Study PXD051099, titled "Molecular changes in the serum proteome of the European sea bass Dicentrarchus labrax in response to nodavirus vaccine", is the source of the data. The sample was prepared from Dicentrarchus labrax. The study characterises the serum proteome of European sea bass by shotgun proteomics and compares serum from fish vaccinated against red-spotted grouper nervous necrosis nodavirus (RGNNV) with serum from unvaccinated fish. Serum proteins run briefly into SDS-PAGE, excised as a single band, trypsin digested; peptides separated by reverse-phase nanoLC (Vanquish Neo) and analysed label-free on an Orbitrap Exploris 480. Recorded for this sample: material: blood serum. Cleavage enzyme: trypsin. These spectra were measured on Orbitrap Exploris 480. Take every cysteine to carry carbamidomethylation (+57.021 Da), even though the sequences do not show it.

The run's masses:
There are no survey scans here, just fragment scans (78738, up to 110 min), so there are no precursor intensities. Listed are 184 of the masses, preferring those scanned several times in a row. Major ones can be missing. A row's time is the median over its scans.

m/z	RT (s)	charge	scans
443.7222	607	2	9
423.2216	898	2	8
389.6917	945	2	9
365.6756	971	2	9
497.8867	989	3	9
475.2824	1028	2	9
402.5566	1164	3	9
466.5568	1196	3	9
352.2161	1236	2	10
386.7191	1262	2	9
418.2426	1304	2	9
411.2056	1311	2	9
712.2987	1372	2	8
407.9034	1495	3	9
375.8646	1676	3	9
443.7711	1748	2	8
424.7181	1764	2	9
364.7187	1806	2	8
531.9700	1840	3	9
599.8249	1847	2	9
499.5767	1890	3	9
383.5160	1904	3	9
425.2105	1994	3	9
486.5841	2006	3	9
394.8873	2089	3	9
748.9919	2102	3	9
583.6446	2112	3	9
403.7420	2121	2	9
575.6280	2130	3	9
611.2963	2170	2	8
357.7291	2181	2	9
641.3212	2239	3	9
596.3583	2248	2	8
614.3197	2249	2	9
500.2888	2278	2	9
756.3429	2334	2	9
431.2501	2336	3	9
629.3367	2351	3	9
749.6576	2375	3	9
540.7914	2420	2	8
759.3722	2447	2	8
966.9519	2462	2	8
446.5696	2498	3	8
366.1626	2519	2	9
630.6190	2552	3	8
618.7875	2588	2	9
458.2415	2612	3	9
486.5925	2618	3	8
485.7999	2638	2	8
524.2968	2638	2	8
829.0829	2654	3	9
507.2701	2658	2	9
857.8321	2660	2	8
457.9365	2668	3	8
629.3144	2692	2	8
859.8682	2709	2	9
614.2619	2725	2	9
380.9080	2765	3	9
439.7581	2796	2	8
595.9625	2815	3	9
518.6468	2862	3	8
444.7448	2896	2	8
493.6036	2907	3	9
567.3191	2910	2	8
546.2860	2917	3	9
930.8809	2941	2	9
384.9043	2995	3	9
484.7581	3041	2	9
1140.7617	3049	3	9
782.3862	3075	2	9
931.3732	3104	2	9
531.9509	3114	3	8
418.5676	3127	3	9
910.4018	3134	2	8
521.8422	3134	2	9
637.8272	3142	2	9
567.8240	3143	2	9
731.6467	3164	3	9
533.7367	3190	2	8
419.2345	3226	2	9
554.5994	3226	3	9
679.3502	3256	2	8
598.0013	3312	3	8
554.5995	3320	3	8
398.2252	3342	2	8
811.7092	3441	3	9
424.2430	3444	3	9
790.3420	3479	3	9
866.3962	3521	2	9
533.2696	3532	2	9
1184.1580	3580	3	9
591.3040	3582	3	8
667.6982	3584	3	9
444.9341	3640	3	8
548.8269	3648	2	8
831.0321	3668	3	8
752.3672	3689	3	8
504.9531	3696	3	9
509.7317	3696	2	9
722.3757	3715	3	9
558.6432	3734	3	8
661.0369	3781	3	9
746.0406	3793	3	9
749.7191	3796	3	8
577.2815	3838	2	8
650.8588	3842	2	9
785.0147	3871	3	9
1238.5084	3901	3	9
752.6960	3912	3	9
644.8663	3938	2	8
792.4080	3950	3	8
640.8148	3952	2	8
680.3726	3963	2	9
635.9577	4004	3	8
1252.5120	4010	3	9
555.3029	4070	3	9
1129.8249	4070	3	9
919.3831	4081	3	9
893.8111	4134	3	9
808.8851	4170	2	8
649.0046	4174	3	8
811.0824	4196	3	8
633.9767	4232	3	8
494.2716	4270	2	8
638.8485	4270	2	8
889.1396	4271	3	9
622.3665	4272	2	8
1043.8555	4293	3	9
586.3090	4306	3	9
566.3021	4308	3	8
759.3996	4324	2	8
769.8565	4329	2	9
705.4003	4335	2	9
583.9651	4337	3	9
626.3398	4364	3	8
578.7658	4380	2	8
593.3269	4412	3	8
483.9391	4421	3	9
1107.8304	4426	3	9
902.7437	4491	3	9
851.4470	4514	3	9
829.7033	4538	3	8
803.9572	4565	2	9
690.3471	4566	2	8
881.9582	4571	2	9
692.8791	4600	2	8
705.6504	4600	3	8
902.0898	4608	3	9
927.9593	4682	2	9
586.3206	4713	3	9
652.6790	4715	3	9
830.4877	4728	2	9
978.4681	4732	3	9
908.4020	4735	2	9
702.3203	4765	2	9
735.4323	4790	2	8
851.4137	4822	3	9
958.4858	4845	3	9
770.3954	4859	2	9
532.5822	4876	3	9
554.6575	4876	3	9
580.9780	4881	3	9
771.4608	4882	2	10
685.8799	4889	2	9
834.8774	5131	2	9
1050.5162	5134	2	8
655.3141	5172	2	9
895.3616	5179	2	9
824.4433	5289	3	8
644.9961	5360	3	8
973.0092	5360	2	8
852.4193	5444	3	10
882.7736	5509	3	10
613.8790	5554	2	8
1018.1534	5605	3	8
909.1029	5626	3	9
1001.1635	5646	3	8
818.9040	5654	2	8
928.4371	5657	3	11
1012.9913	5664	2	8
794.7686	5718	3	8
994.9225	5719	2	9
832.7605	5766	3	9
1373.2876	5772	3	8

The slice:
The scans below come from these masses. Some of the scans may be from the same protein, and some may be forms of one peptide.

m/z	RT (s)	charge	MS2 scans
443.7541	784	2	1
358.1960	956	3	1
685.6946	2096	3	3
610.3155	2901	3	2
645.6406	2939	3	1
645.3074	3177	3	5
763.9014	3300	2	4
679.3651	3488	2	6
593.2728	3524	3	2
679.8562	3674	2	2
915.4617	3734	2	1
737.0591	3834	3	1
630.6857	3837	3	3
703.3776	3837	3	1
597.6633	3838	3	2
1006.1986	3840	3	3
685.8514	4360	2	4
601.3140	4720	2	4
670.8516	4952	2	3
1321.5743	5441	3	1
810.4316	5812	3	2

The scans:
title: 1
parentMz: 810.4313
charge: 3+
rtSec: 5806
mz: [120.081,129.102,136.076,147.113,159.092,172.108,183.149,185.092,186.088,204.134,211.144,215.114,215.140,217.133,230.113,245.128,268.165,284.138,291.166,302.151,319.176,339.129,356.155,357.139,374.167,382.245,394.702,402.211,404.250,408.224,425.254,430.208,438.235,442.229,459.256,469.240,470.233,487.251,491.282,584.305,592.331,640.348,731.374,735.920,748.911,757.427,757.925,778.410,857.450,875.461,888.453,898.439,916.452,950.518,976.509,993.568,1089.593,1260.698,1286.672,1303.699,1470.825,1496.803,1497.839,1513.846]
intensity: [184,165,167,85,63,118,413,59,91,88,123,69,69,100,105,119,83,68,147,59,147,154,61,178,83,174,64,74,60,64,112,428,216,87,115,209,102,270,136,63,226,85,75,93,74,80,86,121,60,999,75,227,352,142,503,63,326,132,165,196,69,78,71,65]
Matched peaks:
m/z 147.113: y1 +K
m/z 204.134: y2 +G
m/z 291.166: y3 +S
m/z 404.250: y4 +L
m/z 491.282: y5 +S
m/z 592.331: y6 +T
m/z 778.410: y7 +W
m/z 875.461: y8 +P
m/z 438.235: y8 2+
m/z 976.509: y9 +T
m/z 1089.593: y10 +L
m/z 1303.699: y12 +GR(+0.98)
m/z 1513.846: y14 +PI
m/z 757.427: y14 2+
m/z 230.113: b2 +QT
m/z 374.167: b4 +SG
m/z 487.251: b5 +L
m/z 584.305: b6 +P
m/z 731.374: b7 +F
m/z 916.452: b9 +GQ
m/z 129.102: y1-H2O
m/z 857.450: y8-H2O
m/z 1286.672: y12-NH3
m/z 1496.803: y14-NH3
m/z 748.911: y14-NH3 2+
m/z 356.155: b4-H2O
m/z 357.139: b4-NH3
m/z 469.240: b5-H2O
m/z 898.439: b9-H2O
m/z 459.256: a5
m/z 888.453: a9
m/z 183.149: internal-LP-CO
m/z 186.088: internal-GQ
m/z 211.144: internal-LP
m/z 215.114: internal-GR(+0.98)
m/z 215.140: internal-LT
m/z 217.133: internal-PF-CO
m/z 245.128: internal-PF
m/z 268.165: internal-GLP
m/z 284.138: internal-PW
m/z 302.151: internal-PFG
m/z 430.208: internal-PFGQ
m/z 640.348: internal-PFGQPI
m/z 120.081: imm(F)
m/z 159.092: imm(W)
m/z 757.925: y14 2+ isotope
Proposed peptides:
  QTSGLPFGQPIGR(+0.98)LTPWTSLSGK | probable, 90%
Source protein: Inter-alpha-trypsin inhibitor heavy chain 3b, tandem duplicate 1 (LOC127372346, A0A8P4KPX1)

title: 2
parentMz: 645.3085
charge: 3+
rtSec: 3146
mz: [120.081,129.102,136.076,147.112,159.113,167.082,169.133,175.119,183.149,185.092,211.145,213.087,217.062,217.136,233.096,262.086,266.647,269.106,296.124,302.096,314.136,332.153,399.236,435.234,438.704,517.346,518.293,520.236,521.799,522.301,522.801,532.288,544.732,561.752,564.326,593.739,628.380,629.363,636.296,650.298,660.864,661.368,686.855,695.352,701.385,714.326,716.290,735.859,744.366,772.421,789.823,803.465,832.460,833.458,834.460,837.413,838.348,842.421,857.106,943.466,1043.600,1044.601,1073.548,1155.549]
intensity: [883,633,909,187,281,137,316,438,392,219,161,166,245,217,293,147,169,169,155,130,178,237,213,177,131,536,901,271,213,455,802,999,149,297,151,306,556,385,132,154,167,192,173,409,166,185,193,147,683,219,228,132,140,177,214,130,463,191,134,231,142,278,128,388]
Matched peaks:
m/z 175.119: y1 +R
m/z 564.326: y5
m/z 701.385: y6 +H
m/z 772.421: y7 +A
m/z 1073.548: y10 +DSV
m/z 686.855: y13 2+ +GEL
m/z 744.366: y14 2+ +N(+0.98)
m/z 837.413: y16 2+ +SV
m/z 735.859: y14-NH3 2+
m/z 233.096: a2
m/z 120.081: imm(F)
Proposed peptides:
  EMSVN(+0.98)GELDSVAHGGFKR | probable, 90%
Source protein: Inter-alpha-trypsin inhibitor heavy chain 3b, tandem duplicate 1 (LOC127372346, A0A8P4KPX1)

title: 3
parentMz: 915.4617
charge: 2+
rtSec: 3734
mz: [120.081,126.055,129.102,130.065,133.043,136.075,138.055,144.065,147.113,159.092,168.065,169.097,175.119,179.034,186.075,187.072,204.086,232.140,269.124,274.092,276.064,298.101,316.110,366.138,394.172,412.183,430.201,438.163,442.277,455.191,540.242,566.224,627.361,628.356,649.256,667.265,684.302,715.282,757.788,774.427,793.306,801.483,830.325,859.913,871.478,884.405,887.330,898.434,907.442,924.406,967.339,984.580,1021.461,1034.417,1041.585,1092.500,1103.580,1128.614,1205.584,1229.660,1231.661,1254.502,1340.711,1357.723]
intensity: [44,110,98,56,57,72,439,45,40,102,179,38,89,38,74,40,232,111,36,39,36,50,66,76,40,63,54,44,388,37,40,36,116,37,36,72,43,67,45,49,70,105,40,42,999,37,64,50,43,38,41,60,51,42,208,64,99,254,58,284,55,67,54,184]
Matched peaks:
m/z 175.119: y1 +R
m/z 232.140: y2 +G
m/z 442.277: y4 +PI
m/z 627.361: y6 +GQ
m/z 774.427: y7 +F
m/z 871.478: y8 +P
m/z 1041.585: y10 +GL
m/z 1128.614: y11 +S
m/z 1229.660: y12 +T
m/z 187.072: b2 +EG
m/z 316.110: b3 +E
m/z 298.101: b3-H2O
m/z 455.191: b4-NH3
m/z 684.302: b6-H2O
m/z 120.081: imm(F)
Proposed peptides:
  EGERQ(+0.98)TSGLPFGQPIGR | favoured, 70%
  EGERQTSGLPFGQPIGR at M+1 | outside chance, 20%
Source protein: Inter-alpha-trypsin inhibitor heavy chain 3b, tandem duplicate 1 (LOC127372346, A0A8P4KPX1)

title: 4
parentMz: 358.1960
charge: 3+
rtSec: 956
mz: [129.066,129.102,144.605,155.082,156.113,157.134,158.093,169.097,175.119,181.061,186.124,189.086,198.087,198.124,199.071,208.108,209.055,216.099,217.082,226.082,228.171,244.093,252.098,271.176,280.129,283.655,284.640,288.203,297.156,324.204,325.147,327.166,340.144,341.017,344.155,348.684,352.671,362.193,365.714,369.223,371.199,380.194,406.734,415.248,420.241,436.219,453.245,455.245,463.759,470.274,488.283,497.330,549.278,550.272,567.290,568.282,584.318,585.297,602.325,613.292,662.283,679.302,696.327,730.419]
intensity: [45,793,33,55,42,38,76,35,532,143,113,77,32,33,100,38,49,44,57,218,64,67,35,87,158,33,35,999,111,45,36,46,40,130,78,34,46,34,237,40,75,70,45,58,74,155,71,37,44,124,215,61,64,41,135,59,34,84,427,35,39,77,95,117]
Matched peaks:
m/z 175.119: y1 +R
m/z 288.203: y2 +L
m/z 144.605: y2 2+
m/z 488.283: y4 +EA
m/z 602.325: y5 +N
m/z 730.419: y6 +K
m/z 365.714: y6 2+
m/z 415.248: y7 2+ +V
m/z 244.093: b2 +EN
m/z 585.297: b5 +VKN
m/z 158.093: y1-NH3
m/z 271.176: y2-NH3
m/z 470.274: y4-H2O
m/z 584.318: y5-H2O
m/z 406.734: y7-NH3 2+
m/z 463.759: y8-NH3 2+
m/z 226.082: b2-H2O
m/z 325.147: b3-H2O
m/z 453.245: b4-H2O
m/z 567.290: b5-H2O
m/z 284.640: b5-NH3 2+
m/z 696.327: b6-H2O
m/z 216.099: a2
m/z 228.171: internal-VK
Proposed peptides:
  ENVKNEALR | secure, 99%
Source protein: Inter-alpha-trypsin inhibitor heavy chain 3b, tandem duplicate 1 (LOC127372346, A0A8P4KPX1)

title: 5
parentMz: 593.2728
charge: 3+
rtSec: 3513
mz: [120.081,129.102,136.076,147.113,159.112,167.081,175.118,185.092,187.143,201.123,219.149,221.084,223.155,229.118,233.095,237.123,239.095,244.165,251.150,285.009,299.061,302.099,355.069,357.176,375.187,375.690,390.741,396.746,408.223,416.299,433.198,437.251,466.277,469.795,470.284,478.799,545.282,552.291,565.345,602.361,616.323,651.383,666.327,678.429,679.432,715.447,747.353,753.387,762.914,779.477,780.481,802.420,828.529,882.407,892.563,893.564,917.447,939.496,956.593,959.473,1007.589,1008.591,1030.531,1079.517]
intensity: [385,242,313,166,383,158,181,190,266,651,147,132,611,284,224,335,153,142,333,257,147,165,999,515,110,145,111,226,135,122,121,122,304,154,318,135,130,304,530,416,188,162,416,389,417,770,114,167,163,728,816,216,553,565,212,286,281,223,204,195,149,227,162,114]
Relative to scan 2, the neutral mass is about 156.11 Da lighter. Shifted by that mass: that scan's y5 to 408.223 (y4 here), y6 to 545.282 (y5 here), y7 to 616.323 (y6 here), y10 to 917.447 (y9 here).
Matched peaks:
m/z 147.113: y1 +K
m/z 408.223: y4 +GGF
m/z 545.282: y5 +H
m/z 616.323: y6 +A
m/z 802.420: y8 +SV
m/z 917.447: y9 +D
m/z 1030.531: y10 +L
m/z 129.102: y1-H2O
m/z 233.095: a2
m/z 120.081: imm(F)
Proposed peptides:
  EMSVN(+0.98)GELDSVAHGGFK | probable, 85%
Source protein: Inter-alpha-trypsin inhibitor heavy chain 3b, tandem duplicate 1 (LOC127372346, A0A8P4KPX1)

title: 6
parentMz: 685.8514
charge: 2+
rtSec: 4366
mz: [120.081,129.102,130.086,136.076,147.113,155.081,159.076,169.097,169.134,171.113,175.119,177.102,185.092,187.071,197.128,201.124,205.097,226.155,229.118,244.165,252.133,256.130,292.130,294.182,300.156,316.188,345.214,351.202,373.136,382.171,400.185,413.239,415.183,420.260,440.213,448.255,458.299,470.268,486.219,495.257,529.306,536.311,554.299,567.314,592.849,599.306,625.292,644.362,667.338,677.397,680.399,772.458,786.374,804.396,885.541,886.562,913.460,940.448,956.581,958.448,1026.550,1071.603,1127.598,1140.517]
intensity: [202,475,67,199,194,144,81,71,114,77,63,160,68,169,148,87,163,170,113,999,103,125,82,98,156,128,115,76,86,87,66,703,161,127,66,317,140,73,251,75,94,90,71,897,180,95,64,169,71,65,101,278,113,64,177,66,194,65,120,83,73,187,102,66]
Matched peaks:
m/z 316.188: y3 +PVT
m/z 413.239: y4 +P
m/z 470.268: y5 +G
m/z 567.314: y6 +P
m/z 680.399: y7 +I
m/z 205.097: b2 +GF
m/z 292.130: b3 +S
m/z 804.396: b9
m/z 201.124: y2-H2O
m/z 786.374: b9-H2O
m/z 940.448: b11-H2O
m/z 177.102: a2
m/z 252.133: internal-PGP
m/z 256.130: internal-SPA
m/z 294.182: internal-PPV
m/z 351.202: internal-GPPV
m/z 400.185: internal-PASGS
m/z 448.255: internal-PGPPV
m/z 120.081: imm(F)
Proposed peptides:
  GFSPASGSIPGPPVT | secure, 99%
Source protein: Inter-alpha-trypsin inhibitor heavy chain 3b, tandem duplicate 1 (LOC127372346, A0A8P4KPX1)

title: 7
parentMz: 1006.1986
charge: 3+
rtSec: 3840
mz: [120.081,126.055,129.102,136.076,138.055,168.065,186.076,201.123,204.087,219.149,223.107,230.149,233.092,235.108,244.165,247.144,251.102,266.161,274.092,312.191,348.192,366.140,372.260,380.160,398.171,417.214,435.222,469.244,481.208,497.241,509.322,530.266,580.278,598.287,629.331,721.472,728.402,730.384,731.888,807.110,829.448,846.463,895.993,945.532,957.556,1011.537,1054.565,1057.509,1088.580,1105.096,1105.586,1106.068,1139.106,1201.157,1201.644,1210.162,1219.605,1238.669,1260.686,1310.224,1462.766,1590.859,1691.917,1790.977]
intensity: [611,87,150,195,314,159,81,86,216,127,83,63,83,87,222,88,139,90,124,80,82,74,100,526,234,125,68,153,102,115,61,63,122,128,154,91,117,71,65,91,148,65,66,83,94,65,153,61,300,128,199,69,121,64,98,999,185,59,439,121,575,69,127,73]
Matched peaks:
m/z 244.165: y2 +PK
m/z 372.260: y3 +K
m/z 509.322: y4 +H
m/z 721.472: y6 +VL
m/z 1462.766: y13
m/z 731.888: y13 2+
m/z 1590.859: y14 +K
m/z 1691.917: y15 +T
m/z 846.463: y15 2+
m/z 1790.977: y16 +V
m/z 895.993: y16 2+
m/z 945.532: y17 2+ +V
m/z 1054.565: y19 2+ +SM
m/z 1105.096: y20 2+ +T
m/z 1210.162: y22 2+ +PL
m/z 1260.686: y23 2+ +T
m/z 1310.224: y24 2+ +V
m/z 251.102: b2 +YS
m/z 398.171: b3 +F
m/z 497.241: b4 +V
m/z 598.287: b5 +T
m/z 129.102: y1-H2O
m/z 1201.157: y22-H2O 2+
m/z 1201.644: y22-NH3 2+
m/z 233.092: b2-H2O
m/z 380.160: b3-H2O
m/z 580.278: b5-H2O
m/z 223.107: a2
m/z 469.244: a4
m/z 201.123: internal-VT
m/z 219.149: internal-FV-CO
m/z 230.149: internal-TK
m/z 235.108: internal-SF
m/z 247.144: internal-FV
m/z 266.161: internal-HK
m/z 312.191: internal-TPL
m/z 348.192: internal-FVT
m/z 435.222: internal-SFVT
m/z 530.266: internal-PLTSM
m/z 629.331: internal-PLTSMV
m/z 120.081: imm(F)
m/z 136.076: imm(Y)
Proposed peptides:
  YSFVTPLTSMVVTKPQGENTDVLHKPK | secure, 99%
Source protein: Inter-alpha-trypsin inhibitor heavy chain 3b, tandem duplicate 1 (LOC127372346, A0A8P4KPX1)

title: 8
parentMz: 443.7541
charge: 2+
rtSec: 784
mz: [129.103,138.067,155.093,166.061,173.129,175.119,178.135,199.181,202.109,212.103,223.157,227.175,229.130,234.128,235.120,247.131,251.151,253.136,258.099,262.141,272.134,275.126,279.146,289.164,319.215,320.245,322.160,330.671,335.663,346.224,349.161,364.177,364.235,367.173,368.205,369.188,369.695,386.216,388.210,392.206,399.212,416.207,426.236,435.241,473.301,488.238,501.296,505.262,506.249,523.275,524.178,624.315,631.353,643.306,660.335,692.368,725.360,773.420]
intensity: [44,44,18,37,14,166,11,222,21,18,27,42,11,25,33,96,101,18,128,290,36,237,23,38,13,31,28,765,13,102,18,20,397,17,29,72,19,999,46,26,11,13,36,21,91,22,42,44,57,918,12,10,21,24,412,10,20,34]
Matched peaks:
m/z 175.119: y1 +R
m/z 289.164: y2 +N
m/z 386.216: y3 +P
m/z 523.275: y4 +H
m/z 262.141: y4 2+
m/z 660.335: y5 +H
m/z 330.671: y5 2+
m/z 773.420: y6 +L
m/z 227.175: b2 +LL
m/z 364.235: b3 +H
m/z 501.296: b4 +H
m/z 251.151: b4 2+
m/z 272.134: y2-NH3
m/z 368.205: y3-H2O
m/z 369.188: y3-NH3
m/z 505.262: y4-H2O
m/z 506.249: y4-NH3
m/z 643.306: y5-NH3
m/z 322.160: y5-NH3 2+
m/z 346.224: b3-H2O
m/z 199.181: a2
m/z 473.301: a4
m/z 435.241: prec-NH3 2+
m/z 212.103: internal-PN
m/z 235.120: internal-HP
m/z 247.131: internal-HH-CO
m/z 275.126: internal-HH
m/z 349.161: internal-HPN
m/z 388.210: internal-LHH
Proposed peptides:
  LLHHPNR | secure, 99%
Source protein: Inter-alpha-trypsin inhibitor heavy chain 3b, tandem duplicate 1 (LOC127372346, A0A8P4KPX1)

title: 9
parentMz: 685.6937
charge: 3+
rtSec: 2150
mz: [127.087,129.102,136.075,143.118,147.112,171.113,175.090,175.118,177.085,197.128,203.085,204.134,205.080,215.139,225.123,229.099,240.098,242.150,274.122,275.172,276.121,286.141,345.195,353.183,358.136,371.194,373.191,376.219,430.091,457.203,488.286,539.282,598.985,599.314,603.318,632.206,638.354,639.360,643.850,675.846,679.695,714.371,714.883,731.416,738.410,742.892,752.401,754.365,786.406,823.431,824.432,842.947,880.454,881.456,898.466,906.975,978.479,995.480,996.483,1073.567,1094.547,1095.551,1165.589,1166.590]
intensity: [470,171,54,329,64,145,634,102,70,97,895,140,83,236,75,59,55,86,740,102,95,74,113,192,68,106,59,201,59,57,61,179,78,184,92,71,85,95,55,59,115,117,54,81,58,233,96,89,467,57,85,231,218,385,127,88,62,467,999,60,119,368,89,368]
Matched peaks:
m/z 175.118: y1 +R
m/z 488.286: y4 +EAL
m/z 603.318: y5 +N(+0.98)
m/z 731.416: y6 +K
m/z 1073.567: y9 +ENV
m/z 714.371: y12 2+ +PEK
m/z 742.892: y13 2+ +G
m/z 786.406: y14 2+ +S
m/z 842.947: y15 2+ +L
m/z 906.975: y16 2+ +Q
m/z 371.194: b3 +ELQ
m/z 898.466: y16-NH3 2+
m/z 225.123: b2-H2O
m/z 353.183: b3-H2O
m/z 1094.547: b10-NH3
m/z 215.139: a2
m/z 679.695: prec-H2O 3+
Proposed peptides:
  ELQLSGPEKENVKN(+0.98)EALR | secure, 98%
Source protein: Inter-alpha-trypsin inhibitor heavy chain 3b, tandem duplicate 1 (LOC127372346, A0A8P4KPX1)

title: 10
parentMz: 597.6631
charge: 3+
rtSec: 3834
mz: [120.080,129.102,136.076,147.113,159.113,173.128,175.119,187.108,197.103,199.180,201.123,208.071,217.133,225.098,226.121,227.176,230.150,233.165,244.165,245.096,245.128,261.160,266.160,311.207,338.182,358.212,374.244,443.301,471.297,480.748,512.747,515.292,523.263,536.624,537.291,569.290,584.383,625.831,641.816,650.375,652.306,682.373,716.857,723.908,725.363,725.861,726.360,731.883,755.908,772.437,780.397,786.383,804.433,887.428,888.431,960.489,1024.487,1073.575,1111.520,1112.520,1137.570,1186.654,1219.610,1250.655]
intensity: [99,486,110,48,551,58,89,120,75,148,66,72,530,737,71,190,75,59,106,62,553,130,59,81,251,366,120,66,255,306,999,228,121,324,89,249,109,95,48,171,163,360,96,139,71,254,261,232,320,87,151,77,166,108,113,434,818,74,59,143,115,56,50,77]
Matched peaks:
m/z 147.113: y1 +K
m/z 244.165: y2 +P
m/z 731.883: y13 2+
m/z 201.123: b2 +VT
m/z 129.102: y1-H2O
m/z 311.207: b3-H2O
m/z 173.128: a2
Proposed peptides:
  VTKPQGENTDVLHKPK | uncertain, 60%
Source protein: Inter-alpha-trypsin inhibitor heavy chain 3b, tandem duplicate 1 (LOC127372346, A0A8P4KPX1), if the peptide is right

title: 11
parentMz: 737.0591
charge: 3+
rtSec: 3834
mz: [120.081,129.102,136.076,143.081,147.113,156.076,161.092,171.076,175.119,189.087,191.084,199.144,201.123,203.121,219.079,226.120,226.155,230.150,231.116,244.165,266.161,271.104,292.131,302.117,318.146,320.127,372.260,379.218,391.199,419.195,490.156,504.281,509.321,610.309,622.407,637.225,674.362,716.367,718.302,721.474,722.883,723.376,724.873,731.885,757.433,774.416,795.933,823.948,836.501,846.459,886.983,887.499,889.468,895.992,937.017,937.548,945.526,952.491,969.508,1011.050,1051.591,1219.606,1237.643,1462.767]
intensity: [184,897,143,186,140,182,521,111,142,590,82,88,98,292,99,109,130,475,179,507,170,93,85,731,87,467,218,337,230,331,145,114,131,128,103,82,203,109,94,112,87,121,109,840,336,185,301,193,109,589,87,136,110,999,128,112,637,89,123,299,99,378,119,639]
Relative to scan 7, the neutral mass is about 807.42 Da lighter. Shared peaks include that scan's y3, y4, y6, y13, y13 2+, y15 2+, y16 2+ and y17 2+.
Matched peaks:
m/z 147.113: y1 +K
m/z 244.165: y2 +P
m/z 372.260: y3 +K
m/z 509.321: y4 +H
m/z 622.407: y5 +L
m/z 721.474: y6 +V
m/z 836.501: y7 +D
m/z 937.548: y8 +T
m/z 1051.591: y9 +N
m/z 1237.643: y11 +GE
m/z 1462.767: y13 +PQ
m/z 731.885: y13 2+
m/z 795.933: y14 2+ +K
m/z 846.459: y15 2+ +T
m/z 895.992: y16 2+ +V
m/z 945.526: y17 2+ +V
m/z 1011.050: y18 2+ +M
m/z 189.087: b2 +TS
m/z 320.127: b3 +M
m/z 419.195: b4 +V
m/z 129.102: y1-H2O
m/z 226.155: y2-H2O
m/z 674.362: y12-H2O 2+
m/z 722.883: y13-H2O 2+
m/z 723.376: y13-NH3 2+
m/z 886.983: y16-H2O 2+
m/z 937.017: y17-NH3 2+
m/z 171.076: b2-H2O
m/z 302.117: b3-H2O
m/z 161.092: a2
m/z 292.131: a3
m/z 391.199: a4
m/z 191.084: internal-SM-CO
m/z 199.144: internal-VV
m/z 201.123: internal-VT
m/z 203.121: internal-MV-CO
m/z 219.079: internal-SM
m/z 226.120: internal-PQ
m/z 230.150: internal-TK
m/z 231.116: internal-MV
m/z 266.161: internal-HK
m/z 318.146: internal-SMV
Proposed peptides:
  TSMVVTKPQGENTDVLHKPK | secure, 99%
Source protein: Inter-alpha-trypsin inhibitor heavy chain 3b, tandem duplicate 1 (LOC127372346, A0A8P4KPX1)

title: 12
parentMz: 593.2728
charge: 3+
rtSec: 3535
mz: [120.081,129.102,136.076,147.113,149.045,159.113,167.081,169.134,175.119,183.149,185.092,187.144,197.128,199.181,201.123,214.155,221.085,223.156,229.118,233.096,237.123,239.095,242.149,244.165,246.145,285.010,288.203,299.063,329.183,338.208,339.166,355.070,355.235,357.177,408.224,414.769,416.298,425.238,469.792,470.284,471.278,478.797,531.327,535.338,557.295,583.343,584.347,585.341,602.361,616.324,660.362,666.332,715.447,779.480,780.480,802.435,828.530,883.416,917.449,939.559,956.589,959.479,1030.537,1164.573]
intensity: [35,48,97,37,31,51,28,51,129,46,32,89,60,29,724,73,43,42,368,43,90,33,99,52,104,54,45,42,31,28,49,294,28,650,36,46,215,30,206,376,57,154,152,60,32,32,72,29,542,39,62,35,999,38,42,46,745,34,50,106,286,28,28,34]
Same precursor as scan 5 and at about the same time. Recurring here: that scan's y1, y4, y6, y8, y9 and y10.
Matched peaks:
m/z 147.113: y1 +K
m/z 408.224: y4 +GGF
m/z 616.324: y6 +AH
m/z 802.435: y8 +SV
m/z 917.449: y9 +D
m/z 1030.537: y10 +L
m/z 129.102: y1-H2O
m/z 233.096: a2
m/z 120.081: imm(F)
Proposed peptides:
  EMSVN(+0.98)GELDSVAHGGFK | uncertain, 50%
Source protein: Inter-alpha-trypsin inhibitor heavy chain 3b, tandem duplicate 1 (LOC127372346, A0A8P4KPX1), if the peptide is right

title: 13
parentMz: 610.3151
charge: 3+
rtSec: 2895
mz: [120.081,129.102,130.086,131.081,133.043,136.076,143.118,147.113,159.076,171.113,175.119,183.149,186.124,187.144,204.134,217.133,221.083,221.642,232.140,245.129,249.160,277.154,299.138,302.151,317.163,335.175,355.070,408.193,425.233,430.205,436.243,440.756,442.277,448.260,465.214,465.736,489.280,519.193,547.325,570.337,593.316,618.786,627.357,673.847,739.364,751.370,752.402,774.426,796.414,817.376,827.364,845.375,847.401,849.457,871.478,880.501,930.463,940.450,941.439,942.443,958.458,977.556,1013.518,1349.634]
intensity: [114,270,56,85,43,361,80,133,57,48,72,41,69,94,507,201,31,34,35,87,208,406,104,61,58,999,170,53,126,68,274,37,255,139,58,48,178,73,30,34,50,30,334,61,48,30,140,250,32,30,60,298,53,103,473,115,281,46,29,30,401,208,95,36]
Matched peaks:
m/z 175.119: y1 +R
m/z 232.140: y2 +G
m/z 442.277: y4 +PI
m/z 221.642: y4 2+
m/z 570.337: y5 +Q
m/z 627.357: y6 +G
m/z 774.426: y7 +F
m/z 871.478: y8 +P
m/z 436.243: y8 2+
m/z 845.375: b8
m/z 958.458: b9 +L
m/z 827.364: b8-H2O
m/z 940.450: b9-H2O
m/z 941.439: b9-NH3
m/z 159.076: a2
m/z 817.376: a8
m/z 930.463: a9
m/z 302.151: internal-PFG
m/z 430.205: internal-PFGQ
m/z 120.081: imm(F)
m/z 942.443: b9-NH3 isotope
Proposed peptides:
  EGERQTSGLPFGQPIGR | secure, 99%
Source protein: Inter-alpha-trypsin inhibitor heavy chain 3b, tandem duplicate 1 (LOC127372346, A0A8P4KPX1)

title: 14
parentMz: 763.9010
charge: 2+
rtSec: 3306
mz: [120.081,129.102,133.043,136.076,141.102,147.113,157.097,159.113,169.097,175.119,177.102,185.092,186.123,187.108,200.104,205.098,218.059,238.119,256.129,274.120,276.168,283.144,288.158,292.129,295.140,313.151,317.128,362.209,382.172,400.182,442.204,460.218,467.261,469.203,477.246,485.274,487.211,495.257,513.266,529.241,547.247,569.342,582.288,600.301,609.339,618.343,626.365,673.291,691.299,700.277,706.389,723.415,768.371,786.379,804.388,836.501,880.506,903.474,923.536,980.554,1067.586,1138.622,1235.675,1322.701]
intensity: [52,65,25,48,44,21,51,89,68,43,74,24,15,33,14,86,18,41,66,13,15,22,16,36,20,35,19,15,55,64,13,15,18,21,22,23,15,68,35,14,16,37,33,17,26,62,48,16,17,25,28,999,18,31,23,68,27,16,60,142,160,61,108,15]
Relative to scan 6, this peptide measures about 156.10 Da heavier. The peaks in common include scan 6's b2, b3 and b9. Moved by the same mass: that scan's y4 to 569.342 (y5 here), y5 to 626.365 (y6 here), y6 to 723.415 (y7 here), y7 to 836.501 (y8 here).
Matched peaks:
m/z 175.119: y1 +R
m/z 276.168: y2 +T
m/z 569.342: y5 +PPV
m/z 626.365: y6 +G
m/z 723.415: y7 +P
m/z 836.501: y8 +I
m/z 923.536: y9 +S
m/z 980.554: y10 +G
m/z 1067.586: y11 +S
m/z 1138.622: y12 +A
m/z 1235.675: y13 +P
m/z 618.343: y13 2+
m/z 1322.701: y14 +S
m/z 205.098: b2 +GF
m/z 292.129: b3 +S
m/z 460.218: b5 +PA
m/z 547.247: b6 +S
m/z 691.299: b8 +GS
m/z 804.388: b9 +I
m/z 609.339: y6-NH3
m/z 706.389: y7-NH3
m/z 274.120: b3-H2O
m/z 442.204: b5-H2O
m/z 529.241: b6-H2O
m/z 673.291: b8-H2O
m/z 786.379: b9-H2O
m/z 177.102: a2
m/z 141.102: internal-PA-CO
m/z 157.097: internal-SP-CO
m/z 169.097: internal-PA
m/z 185.092: internal-SP
m/z 238.119: internal-SPA-H2O
m/z 256.129: internal-SPA
m/z 313.151: internal-PASG
m/z 400.182: internal-PASGS
m/z 513.266: internal-PASGSI
m/z 120.081: imm(F)
Proposed peptides:
  GFSPASGSIPGPPVTR | secure, 99%
Source protein: Inter-alpha-trypsin inhibitor heavy chain 3b, tandem duplicate 1 (LOC127372346, A0A8P4KPX1)

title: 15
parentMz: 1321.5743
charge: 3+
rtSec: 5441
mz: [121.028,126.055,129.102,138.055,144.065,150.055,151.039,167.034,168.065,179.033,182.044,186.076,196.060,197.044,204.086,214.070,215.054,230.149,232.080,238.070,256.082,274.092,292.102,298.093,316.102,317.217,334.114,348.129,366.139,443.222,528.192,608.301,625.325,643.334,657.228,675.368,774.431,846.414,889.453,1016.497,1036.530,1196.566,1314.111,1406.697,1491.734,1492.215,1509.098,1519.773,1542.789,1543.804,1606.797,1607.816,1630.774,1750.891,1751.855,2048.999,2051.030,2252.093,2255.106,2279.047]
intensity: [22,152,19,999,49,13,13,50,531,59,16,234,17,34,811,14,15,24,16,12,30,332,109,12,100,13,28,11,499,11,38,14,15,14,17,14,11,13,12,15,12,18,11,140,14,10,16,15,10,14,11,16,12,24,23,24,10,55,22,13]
Matched peaks:
m/z 317.217: y3 +GLK
m/z 675.368: y7
m/z 774.431: y8 +V
m/z 889.453: y9 +D
m/z 1036.530: y10 +F
m/z 1196.566: y11 +C
m/z 1406.697: y13 +PL
m/z 1519.773: y14 +L
m/z 1606.797: y15 +S
m/z 443.222: b4
m/z 643.334: b6 +SL
m/z 129.102: y1-H2O
m/z 625.325: b6-H2O
m/z 138.055: oxonium HexNAc fragment
m/z 144.065: oxonium HexNAc fragment
m/z 168.065: oxonium HexNAc-2H2O
m/z 186.076: oxonium HexNAc-H2O
m/z 204.086: oxonium HexNAc
m/z 274.092: oxonium NeuAc-H2O
m/z 292.102: oxonium NeuAc
m/z 366.139: oxonium HexHexNAc
m/z 528.192: oxonium Hex2HexNAc
m/z 657.228: oxonium HexHexNAcNeuAc
m/z 2048.999: Y0
m/z 2252.093: Y1
Proposed peptides:
  TVN(+1913.68)QSLPLCFDVSGDVGLK | probable, 90%
Source protein: Inter-alpha-trypsin inhibitor heavy chain 3b, tandem duplicate 1 (LOC127372346, A0A8P4KPX1)

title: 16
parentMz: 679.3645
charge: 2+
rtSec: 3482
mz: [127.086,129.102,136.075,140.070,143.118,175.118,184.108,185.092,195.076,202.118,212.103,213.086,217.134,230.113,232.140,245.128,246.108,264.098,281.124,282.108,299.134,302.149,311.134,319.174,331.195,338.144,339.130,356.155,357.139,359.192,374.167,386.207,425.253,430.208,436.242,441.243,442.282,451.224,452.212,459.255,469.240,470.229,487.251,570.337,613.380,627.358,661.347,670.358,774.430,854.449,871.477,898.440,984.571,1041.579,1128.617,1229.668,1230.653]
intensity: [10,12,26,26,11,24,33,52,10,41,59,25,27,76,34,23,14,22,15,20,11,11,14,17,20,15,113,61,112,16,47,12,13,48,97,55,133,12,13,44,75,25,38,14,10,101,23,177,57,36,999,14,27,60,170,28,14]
Against scan 13, this peptide measures about 471.21 Da lighter. Shared peaks include that scan's y1, y2, y4, y5, y6, y7, y8 and y8 2+. Moved by the same mass: scan 13's b8 to 374.167 (b4 here), b9 to 487.251 (b5 here).
Matched peaks:
m/z 175.118: y1 +R
m/z 232.140: y2 +G
m/z 442.282: y4 +PI
m/z 570.337: y5 +Q
m/z 627.358: y6 +G
m/z 774.430: y7 +F
m/z 871.477: y8 +P
m/z 436.242: y8 2+
m/z 984.571: y9 +L
m/z 1041.579: y10 +G
m/z 1128.617: y11 +S
m/z 1229.668: y12 +T
m/z 230.113: b2 +QT
m/z 374.167: b4 +SG
m/z 487.251: b5 +L
m/z 425.253: y4-NH3
m/z 854.449: y8-NH3
m/z 212.103: b2-H2O
m/z 213.086: b2-NH3
m/z 299.134: b3-H2O
m/z 356.155: b4-H2O
m/z 357.139: b4-NH3
m/z 469.240: b5-H2O
m/z 470.229: b5-NH3
m/z 898.440: b9-H2O
m/z 202.118: a2
m/z 459.255: a5
m/z 670.358: prec-H2O 2+
m/z 217.134: internal-PF-CO
m/z 245.128: internal-PF
m/z 246.108: internal-TSG
m/z 302.149: internal-PFG
m/z 359.192: internal-TSGL
m/z 430.208: internal-PFGQ
Proposed peptides:
  QTSGLPFGQPIGR | secure, 99%
Source protein: Inter-alpha-trypsin inhibitor heavy chain 3b, tandem duplicate 1 (LOC127372346, A0A8P4KPX1)

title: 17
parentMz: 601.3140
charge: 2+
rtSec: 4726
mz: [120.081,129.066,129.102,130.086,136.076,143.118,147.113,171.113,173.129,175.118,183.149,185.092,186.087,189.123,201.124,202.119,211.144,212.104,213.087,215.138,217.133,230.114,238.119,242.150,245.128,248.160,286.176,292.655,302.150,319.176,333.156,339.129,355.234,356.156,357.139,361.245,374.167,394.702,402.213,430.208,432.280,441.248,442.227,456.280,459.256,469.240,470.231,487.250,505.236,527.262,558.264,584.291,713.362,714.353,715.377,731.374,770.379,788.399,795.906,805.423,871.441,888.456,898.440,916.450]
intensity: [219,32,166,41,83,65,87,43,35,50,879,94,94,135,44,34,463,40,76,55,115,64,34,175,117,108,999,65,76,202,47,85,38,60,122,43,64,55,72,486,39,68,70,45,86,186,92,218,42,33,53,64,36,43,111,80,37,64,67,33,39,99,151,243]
Against scan 16, this peptide measures about 156.10 Da lighter. Shared peaks include that scan's b2, b4 and b5. Shifted by that mass: that scan's y4 to 286.176 (y3 here), y8 to 715.377 (y7 here).
Matched peaks:
m/z 189.123: y2 +IG
m/z 286.176: y3 +P
m/z 715.377: y7
m/z 230.114: b2 +QT
m/z 374.167: b4 +SG
m/z 487.250: b5 +L
m/z 731.374: b7 +PF
m/z 788.399: b8 +G
m/z 916.450: b9 +Q
m/z 171.113: y2-H2O
m/z 212.104: b2-H2O
m/z 213.087: b2-NH3
m/z 356.156: b4-H2O
m/z 357.139: b4-NH3
m/z 469.240: b5-H2O
m/z 713.362: b7-H2O
m/z 714.353: b7-NH3
m/z 770.379: b8-H2O
m/z 898.440: b9-H2O
m/z 202.119: a2
m/z 459.256: a5
m/z 888.456: a9
m/z 302.150: internal-PFG
m/z 333.156: internal-FGQ
m/z 430.208: internal-PFGQ
m/z 527.262: internal-PFGQP
m/z 120.081: imm(F)
Proposed peptides:
  QTSGLPFGQPIG | secure, 99%
Source protein: Inter-alpha-trypsin inhibitor heavy chain 3b, tandem duplicate 1 (LOC127372346, A0A8P4KPX1)

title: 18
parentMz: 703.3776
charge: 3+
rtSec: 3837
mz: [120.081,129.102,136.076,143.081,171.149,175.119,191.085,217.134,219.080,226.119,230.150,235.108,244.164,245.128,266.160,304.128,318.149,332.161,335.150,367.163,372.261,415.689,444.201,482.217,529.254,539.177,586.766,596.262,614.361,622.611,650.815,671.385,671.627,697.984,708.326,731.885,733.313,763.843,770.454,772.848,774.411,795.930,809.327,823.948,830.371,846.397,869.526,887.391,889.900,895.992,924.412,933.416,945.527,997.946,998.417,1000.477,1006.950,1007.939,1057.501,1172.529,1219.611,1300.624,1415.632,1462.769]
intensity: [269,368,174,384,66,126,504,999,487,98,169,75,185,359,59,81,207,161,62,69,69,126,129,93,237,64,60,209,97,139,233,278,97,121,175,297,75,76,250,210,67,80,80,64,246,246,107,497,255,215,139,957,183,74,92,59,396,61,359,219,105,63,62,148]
Against scan 11, this peptide measures about 101.04 Da lighter. The peaks in common include that scan's y2, y3, y13, y13 2+, y14 2+, y16 2+ and y17 2+. Shifted by that mass: that scan's b3 to 219.080 (b2 here), b4 to 318.149 (b3 here).
Matched peaks:
m/z 244.164: y2 +PK
m/z 372.261: y3 +K
m/z 1462.769: y13
m/z 731.885: y13 2+
m/z 795.930: y14 2+ +K
m/z 895.992: y16 2+ +VT
m/z 945.527: y17 2+ +V
m/z 219.080: b2 +SM
m/z 318.149: b3 +V
m/z 129.102: y1-H2O
m/z 191.085: a2
Proposed peptides:
  SMVVTKPQGENTDVLHKPK | probable, 90%
Source protein: Inter-alpha-trypsin inhibitor heavy chain 3b, tandem duplicate 1 (LOC127372346, A0A8P4KPX1)

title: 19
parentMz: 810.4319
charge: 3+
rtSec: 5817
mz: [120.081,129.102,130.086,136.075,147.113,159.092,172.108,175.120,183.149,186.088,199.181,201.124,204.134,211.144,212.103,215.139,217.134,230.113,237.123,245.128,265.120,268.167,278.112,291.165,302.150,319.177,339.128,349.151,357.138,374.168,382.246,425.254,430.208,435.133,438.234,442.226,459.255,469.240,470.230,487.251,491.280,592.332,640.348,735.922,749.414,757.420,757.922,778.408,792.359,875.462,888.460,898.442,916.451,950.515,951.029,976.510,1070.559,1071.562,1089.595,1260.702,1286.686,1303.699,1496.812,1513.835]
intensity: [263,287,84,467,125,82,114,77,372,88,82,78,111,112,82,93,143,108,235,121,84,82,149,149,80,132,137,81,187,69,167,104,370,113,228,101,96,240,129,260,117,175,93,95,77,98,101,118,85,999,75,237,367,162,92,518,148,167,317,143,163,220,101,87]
The same precursor as scan 1 and at about the same time. A modification may sit on another residue here, which would move the fragments between the two sites. The peaks in common include that scan's y3, y5, y6, y7, y8, y8 2+, y9 and y10.
Matched peaks:
m/z 147.113: y1 +K
m/z 204.134: y2 +G
m/z 291.165: y3 +S
m/z 491.280: y5 +SL
m/z 592.332: y6 +T
m/z 778.408: y7 +W
m/z 875.462: y8 +P
m/z 438.234: y8 2+
m/z 976.510: y9 +T
m/z 1089.595: y10 +L
m/z 230.113: b2 +QT
m/z 374.168: b4 +SG
m/z 487.251: b5 +L
m/z 129.102: y1-H2O
m/z 130.086: y1-NH3
m/z 212.103: b2-H2O
m/z 357.138: b4-NH3
m/z 469.240: b5-H2O
m/z 459.255: a5
m/z 183.149: internal-LP-CO
m/z 201.124: internal-SL
m/z 211.144: internal-LP
m/z 215.139: internal-LT
m/z 217.134: internal-PF-CO
m/z 245.128: internal-PF
m/z 268.167: internal-GLP
m/z 302.150: internal-PFG
m/z 120.081: imm(F)
m/z 159.092: imm(W)
Proposed peptides:
  QTSGLPFGQ(+0.98)PIGRLTPWTSLSGK | uncertain, 60%
  QTSGLPFGQPIGRLTPWTSLSGK at M+1 | outside chance, 30%
Source protein: Inter-alpha-trypsin inhibitor heavy chain 3b, tandem duplicate 1 (LOC127372346, A0A8P4KPX1)

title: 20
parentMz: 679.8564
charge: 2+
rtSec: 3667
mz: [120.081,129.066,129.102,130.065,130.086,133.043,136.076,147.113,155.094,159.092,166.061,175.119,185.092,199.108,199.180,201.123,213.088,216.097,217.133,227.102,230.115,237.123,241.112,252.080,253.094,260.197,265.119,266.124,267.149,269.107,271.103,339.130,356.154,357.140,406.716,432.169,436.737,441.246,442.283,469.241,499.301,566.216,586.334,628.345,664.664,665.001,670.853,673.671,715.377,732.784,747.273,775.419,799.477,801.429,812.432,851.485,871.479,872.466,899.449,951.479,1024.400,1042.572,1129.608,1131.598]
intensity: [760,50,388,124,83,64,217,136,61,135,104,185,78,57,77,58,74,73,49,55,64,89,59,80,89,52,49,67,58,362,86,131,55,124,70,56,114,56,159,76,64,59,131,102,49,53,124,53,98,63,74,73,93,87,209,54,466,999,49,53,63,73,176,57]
Against scan 16, the neutral mass is about 0.98 Da heavier. Shared peaks include scan 16's b2, y1 and y4. Moved by the same mass, divided by the ion's charge: that scan's y6 to 628.345, y7 to 775.419, y8 to 872.466, y8 2+ to 436.737, y10 to 1042.572.
Matched peaks:
m/z 175.119: y1 +R
m/z 442.283: y4 +PIG
m/z 628.345: y6 +GQ(+0.98)
m/z 775.419: y7 +F
m/z 872.466: y8 +P
m/z 436.737: y8 2+
m/z 1042.572: y10 +GL
m/z 1129.608: y11 +S
m/z 230.115: b2 +QT
m/z 213.088: b2-NH3
m/z 356.154: b4-H2O
m/z 357.140: b4-NH3
m/z 469.241: b5-H2O
m/z 670.853: prec-H2O 2+
m/z 120.081: imm(F)
Proposed peptides:
  QTSGLPFGQ(+0.98)PIGR | probable, 95%
Source protein: Inter-alpha-trypsin inhibitor heavy chain 3b, tandem duplicate 1 (LOC127372346, A0A8P4KPX1)

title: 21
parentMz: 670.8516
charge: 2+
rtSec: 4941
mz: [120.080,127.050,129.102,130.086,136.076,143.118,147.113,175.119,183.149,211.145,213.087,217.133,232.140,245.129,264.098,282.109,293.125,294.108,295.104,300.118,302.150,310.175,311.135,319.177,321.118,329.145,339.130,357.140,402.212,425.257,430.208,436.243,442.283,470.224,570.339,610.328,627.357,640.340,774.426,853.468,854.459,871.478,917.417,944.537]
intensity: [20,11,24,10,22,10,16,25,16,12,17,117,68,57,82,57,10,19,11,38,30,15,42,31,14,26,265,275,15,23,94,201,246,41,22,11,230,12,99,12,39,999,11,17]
Relative to scan 16, this peptide measures about 17.03 Da lighter. The peaks in common include that scan's y1, y2, y5, y6, y7, y8 and y8 2+. Shifted by that mass: that scan's b2 to 213.087, b4 to 357.140, b5 to 470.224.
Matched peaks:
m/z 175.119: y1 +R
m/z 232.140: y2 +G
m/z 570.339: y5 +QPI
m/z 627.357: y6 +G
m/z 774.426: y7 +F
m/z 871.478: y8 +P
m/z 436.243: y8 2+
m/z 213.087: b2 +(-17.03)-QT
m/z 300.118: b3 +S
m/z 357.140: b4 +G
m/z 470.224: b5 +L
m/z 610.328: y6-NH3
m/z 854.459: y8-NH3
m/z 282.109: b3-H2O
m/z 339.130: b4-H2O
m/z 329.145: a4
m/z 183.149: internal-LP-CO
m/z 211.145: internal-LP
m/z 217.133: internal-PF-CO
m/z 245.129: internal-PF
m/z 302.150: internal-PFG
m/z 430.208: internal-PFGQ
m/z 640.340: internal-PFGQPI
m/z 120.080: imm(F)
Proposed peptides:
  (-17.03)-QTSGLPFGQPIGR | secure, 99%
Source protein: Inter-alpha-trypsin inhibitor heavy chain 3b, tandem duplicate 1 (LOC127372346, A0A8P4KPX1)

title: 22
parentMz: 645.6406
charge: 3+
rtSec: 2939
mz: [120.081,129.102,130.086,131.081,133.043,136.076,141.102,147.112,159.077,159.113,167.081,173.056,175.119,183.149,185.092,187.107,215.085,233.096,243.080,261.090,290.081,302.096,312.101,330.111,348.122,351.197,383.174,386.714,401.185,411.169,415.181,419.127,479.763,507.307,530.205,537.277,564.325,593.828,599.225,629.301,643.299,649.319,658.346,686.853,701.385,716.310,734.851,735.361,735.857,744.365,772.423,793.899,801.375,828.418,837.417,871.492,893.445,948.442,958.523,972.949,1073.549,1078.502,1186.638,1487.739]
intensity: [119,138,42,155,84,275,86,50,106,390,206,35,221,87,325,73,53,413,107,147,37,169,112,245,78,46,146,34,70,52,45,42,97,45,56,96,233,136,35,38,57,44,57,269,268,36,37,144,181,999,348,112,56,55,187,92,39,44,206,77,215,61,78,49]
Matched peaks:
m/z 175.119: y1 +R
m/z 507.307: y4 +GFK
m/z 564.325: y5 +G
m/z 701.385: y6 +H
m/z 351.197: y6 2+
m/z 772.423: y7 +A
m/z 386.714: y7 2+
m/z 871.492: y8 +V
m/z 958.523: y9 +S
m/z 479.763: y9 2+
m/z 1073.549: y10 +D
m/z 537.277: y10 2+
m/z 1186.638: y11 +L
m/z 658.346: y12 2+ +E
m/z 686.853: y13 2+ +G
m/z 1487.739: y14 +N(+0.98)
m/z 744.365: y14 2+
m/z 793.899: y15 2+ +V
m/z 837.417: y16 2+ +S
m/z 261.090: b2 +EM
m/z 348.122: b3 +S
m/z 735.361: y14-H2O 2+
m/z 735.857: y14-NH3 2+
m/z 828.418: y16-H2O 2+
m/z 243.080: b2-H2O
m/z 330.111: b3-H2O
m/z 233.096: a2
m/z 159.113: internal-SV-CO
m/z 173.056: internal-N(+0.98)G
m/z 187.107: internal-SV
m/z 302.096: internal-N(+0.98)GE
m/z 415.181: internal-N(+0.98)GEL
m/z 120.081: imm(F)
Proposed peptides:
  EMSVN(+0.98)GELDSVAHGGFKR at M+1 | probable, 90%
Source protein: Inter-alpha-trypsin inhibitor heavy chain 3b, tandem duplicate 1 (LOC127372346, A0A8P4KPX1)

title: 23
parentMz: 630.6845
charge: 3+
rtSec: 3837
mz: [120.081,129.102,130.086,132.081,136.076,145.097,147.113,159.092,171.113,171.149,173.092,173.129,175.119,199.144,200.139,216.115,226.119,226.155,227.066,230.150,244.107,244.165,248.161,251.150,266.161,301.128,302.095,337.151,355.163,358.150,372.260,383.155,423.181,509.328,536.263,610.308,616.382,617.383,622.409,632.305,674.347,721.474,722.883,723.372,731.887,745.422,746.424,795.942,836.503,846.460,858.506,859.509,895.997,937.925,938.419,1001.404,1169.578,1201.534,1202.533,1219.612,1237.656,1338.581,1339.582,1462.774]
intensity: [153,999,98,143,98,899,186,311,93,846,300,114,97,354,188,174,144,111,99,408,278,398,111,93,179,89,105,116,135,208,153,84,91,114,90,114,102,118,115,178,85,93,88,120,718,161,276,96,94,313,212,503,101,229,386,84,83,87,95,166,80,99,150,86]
Relative to scan 18, this peptide measures about 218.08 Da lighter. Shared peaks include scan 18's y2, y3, y13, y13 2+, y14 2+ and y16 2+.
Matched peaks:
m/z 147.113: y1 +K
m/z 244.165: y2 +P
m/z 372.260: y3 +K
m/z 509.328: y4 +H
m/z 622.409: y5 +L
m/z 721.474: y6 +V
m/z 836.503: y7 +D
m/z 1237.656: y11
m/z 1462.774: y13 +PQ
m/z 731.887: y13 2+
m/z 795.942: y14 2+ +K
m/z 846.460: y15 2+ +T
m/z 895.997: y16 2+ +V
m/z 199.144: b2 +VV
m/z 1169.578: b11
m/z 129.102: y1-H2O
m/z 130.086: y1-NH3
m/z 226.155: y2-H2O
m/z 674.347: y12-H2O 2+
m/z 722.883: y13-H2O 2+
m/z 723.372: y13-NH3 2+
m/z 171.149: a2
Proposed peptides:
  VVTKPQGENTDVLHKPK | secure, 99%
Source protein: Inter-alpha-trypsin inhibitor heavy chain 3b, tandem duplicate 1 (LOC127372346, A0A8P4KPX1)

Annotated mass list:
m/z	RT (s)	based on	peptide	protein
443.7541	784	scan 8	LLHHPNR	Inter-alpha-trypsin inhibitor heavy chain 3b, tandem duplicate 1 (A0A8P4KPX1)
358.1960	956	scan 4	ENVKNEALR	Inter-alpha-trypsin inhibitor heavy chain 3b, tandem duplicate 1 (A0A8P4KPX1)
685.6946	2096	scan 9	ELQLSGPEKENVKN(+0.98)EALR	Inter-alpha-trypsin inhibitor heavy chain 3b, tandem duplicate 1 (A0A8P4KPX1)
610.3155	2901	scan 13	EGERQTSGLPFGQPIGR	Inter-alpha-trypsin inhibitor heavy chain 3b, tandem duplicate 1 (A0A8P4KPX1)
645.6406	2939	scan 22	EMSVN(+0.98)GELDSVAHGGFKR at M+1	Inter-alpha-trypsin inhibitor heavy chain 3b, tandem duplicate 1 (A0A8P4KPX1)
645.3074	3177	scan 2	EMSVN(+0.98)GELDSVAHGGFKR	Inter-alpha-trypsin inhibitor heavy chain 3b, tandem duplicate 1 (A0A8P4KPX1)
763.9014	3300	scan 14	GFSPASGSIPGPPVTR	Inter-alpha-trypsin inhibitor heavy chain 3b, tandem duplicate 1 (A0A8P4KPX1)
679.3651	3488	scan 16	QTSGLPFGQPIGR	Inter-alpha-trypsin inhibitor heavy chain 3b, tandem duplicate 1 (A0A8P4KPX1)
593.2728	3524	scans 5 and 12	EMSVN(+0.98)GELDSVAHGGFK	Inter-alpha-trypsin inhibitor heavy chain 3b, tandem duplicate 1 (A0A8P4KPX1)
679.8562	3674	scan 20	QTSGLPFGQ(+0.98)PIGR	Inter-alpha-trypsin inhibitor heavy chain 3b, tandem duplicate 1 (A0A8P4KPX1)
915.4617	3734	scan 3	EGERQ(+0.98)TSGLPFGQPIGR (uncertain)	Inter-alpha-trypsin inhibitor heavy chain 3b, tandem duplicate 1 (A0A8P4KPX1)
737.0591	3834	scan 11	TSMVVTKPQGENTDVLHKPK	Inter-alpha-trypsin inhibitor heavy chain 3b, tandem duplicate 1 (A0A8P4KPX1)
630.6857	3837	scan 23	VVTKPQGENTDVLHKPK	Inter-alpha-trypsin inhibitor heavy chain 3b, tandem duplicate 1 (A0A8P4KPX1)
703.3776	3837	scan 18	SMVVTKPQGENTDVLHKPK	Inter-alpha-trypsin inhibitor heavy chain 3b, tandem duplicate 1 (A0A8P4KPX1)
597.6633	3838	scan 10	VTKPQGENTDVLHKPK (uncertain)	Inter-alpha-trypsin inhibitor heavy chain 3b, tandem duplicate 1 (A0A8P4KPX1), if the peptide is right
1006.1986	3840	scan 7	YSFVTPLTSMVVTKPQGENTDVLHKPK	Inter-alpha-trypsin inhibitor heavy chain 3b, tandem duplicate 1 (A0A8P4KPX1)
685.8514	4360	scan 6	GFSPASGSIPGPPVT	Inter-alpha-trypsin inhibitor heavy chain 3b, tandem duplicate 1 (A0A8P4KPX1)
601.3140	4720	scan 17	QTSGLPFGQPIG	Inter-alpha-trypsin inhibitor heavy chain 3b, tandem duplicate 1 (A0A8P4KPX1)
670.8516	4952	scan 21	(-17.03)-QTSGLPFGQPIGR	Inter-alpha-trypsin inhibitor heavy chain 3b, tandem duplicate 1 (A0A8P4KPX1)
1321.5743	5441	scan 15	TVN(+1913.68)QSLPLCFDVSGDVGLK	Inter-alpha-trypsin inhibitor heavy chain 3b, tandem duplicate 1 (A0A8P4KPX1)
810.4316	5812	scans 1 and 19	QTSGLPFGQPIGR(+0.98)LTPWTSLSGK	Inter-alpha-trypsin inhibitor heavy chain 3b, tandem duplicate 1 (A0A8P4KPX1)

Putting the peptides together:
- Scans 1, 2, 3, 4, 5, 6, 7, 8, 9, 11, 13, 14, 15, 16, 17, 18, 19, 20, 21, 22 and 23: 16 peptides of Inter-alpha-trypsin inhibitor heavy chain 3b, tandem duplicate 1 (LOC127372346, A0A8P4KPX1). These scans cover residues 541-558, 563-632 and 722-765 of its 919 residues. Scans 10 and 12 may belong here too.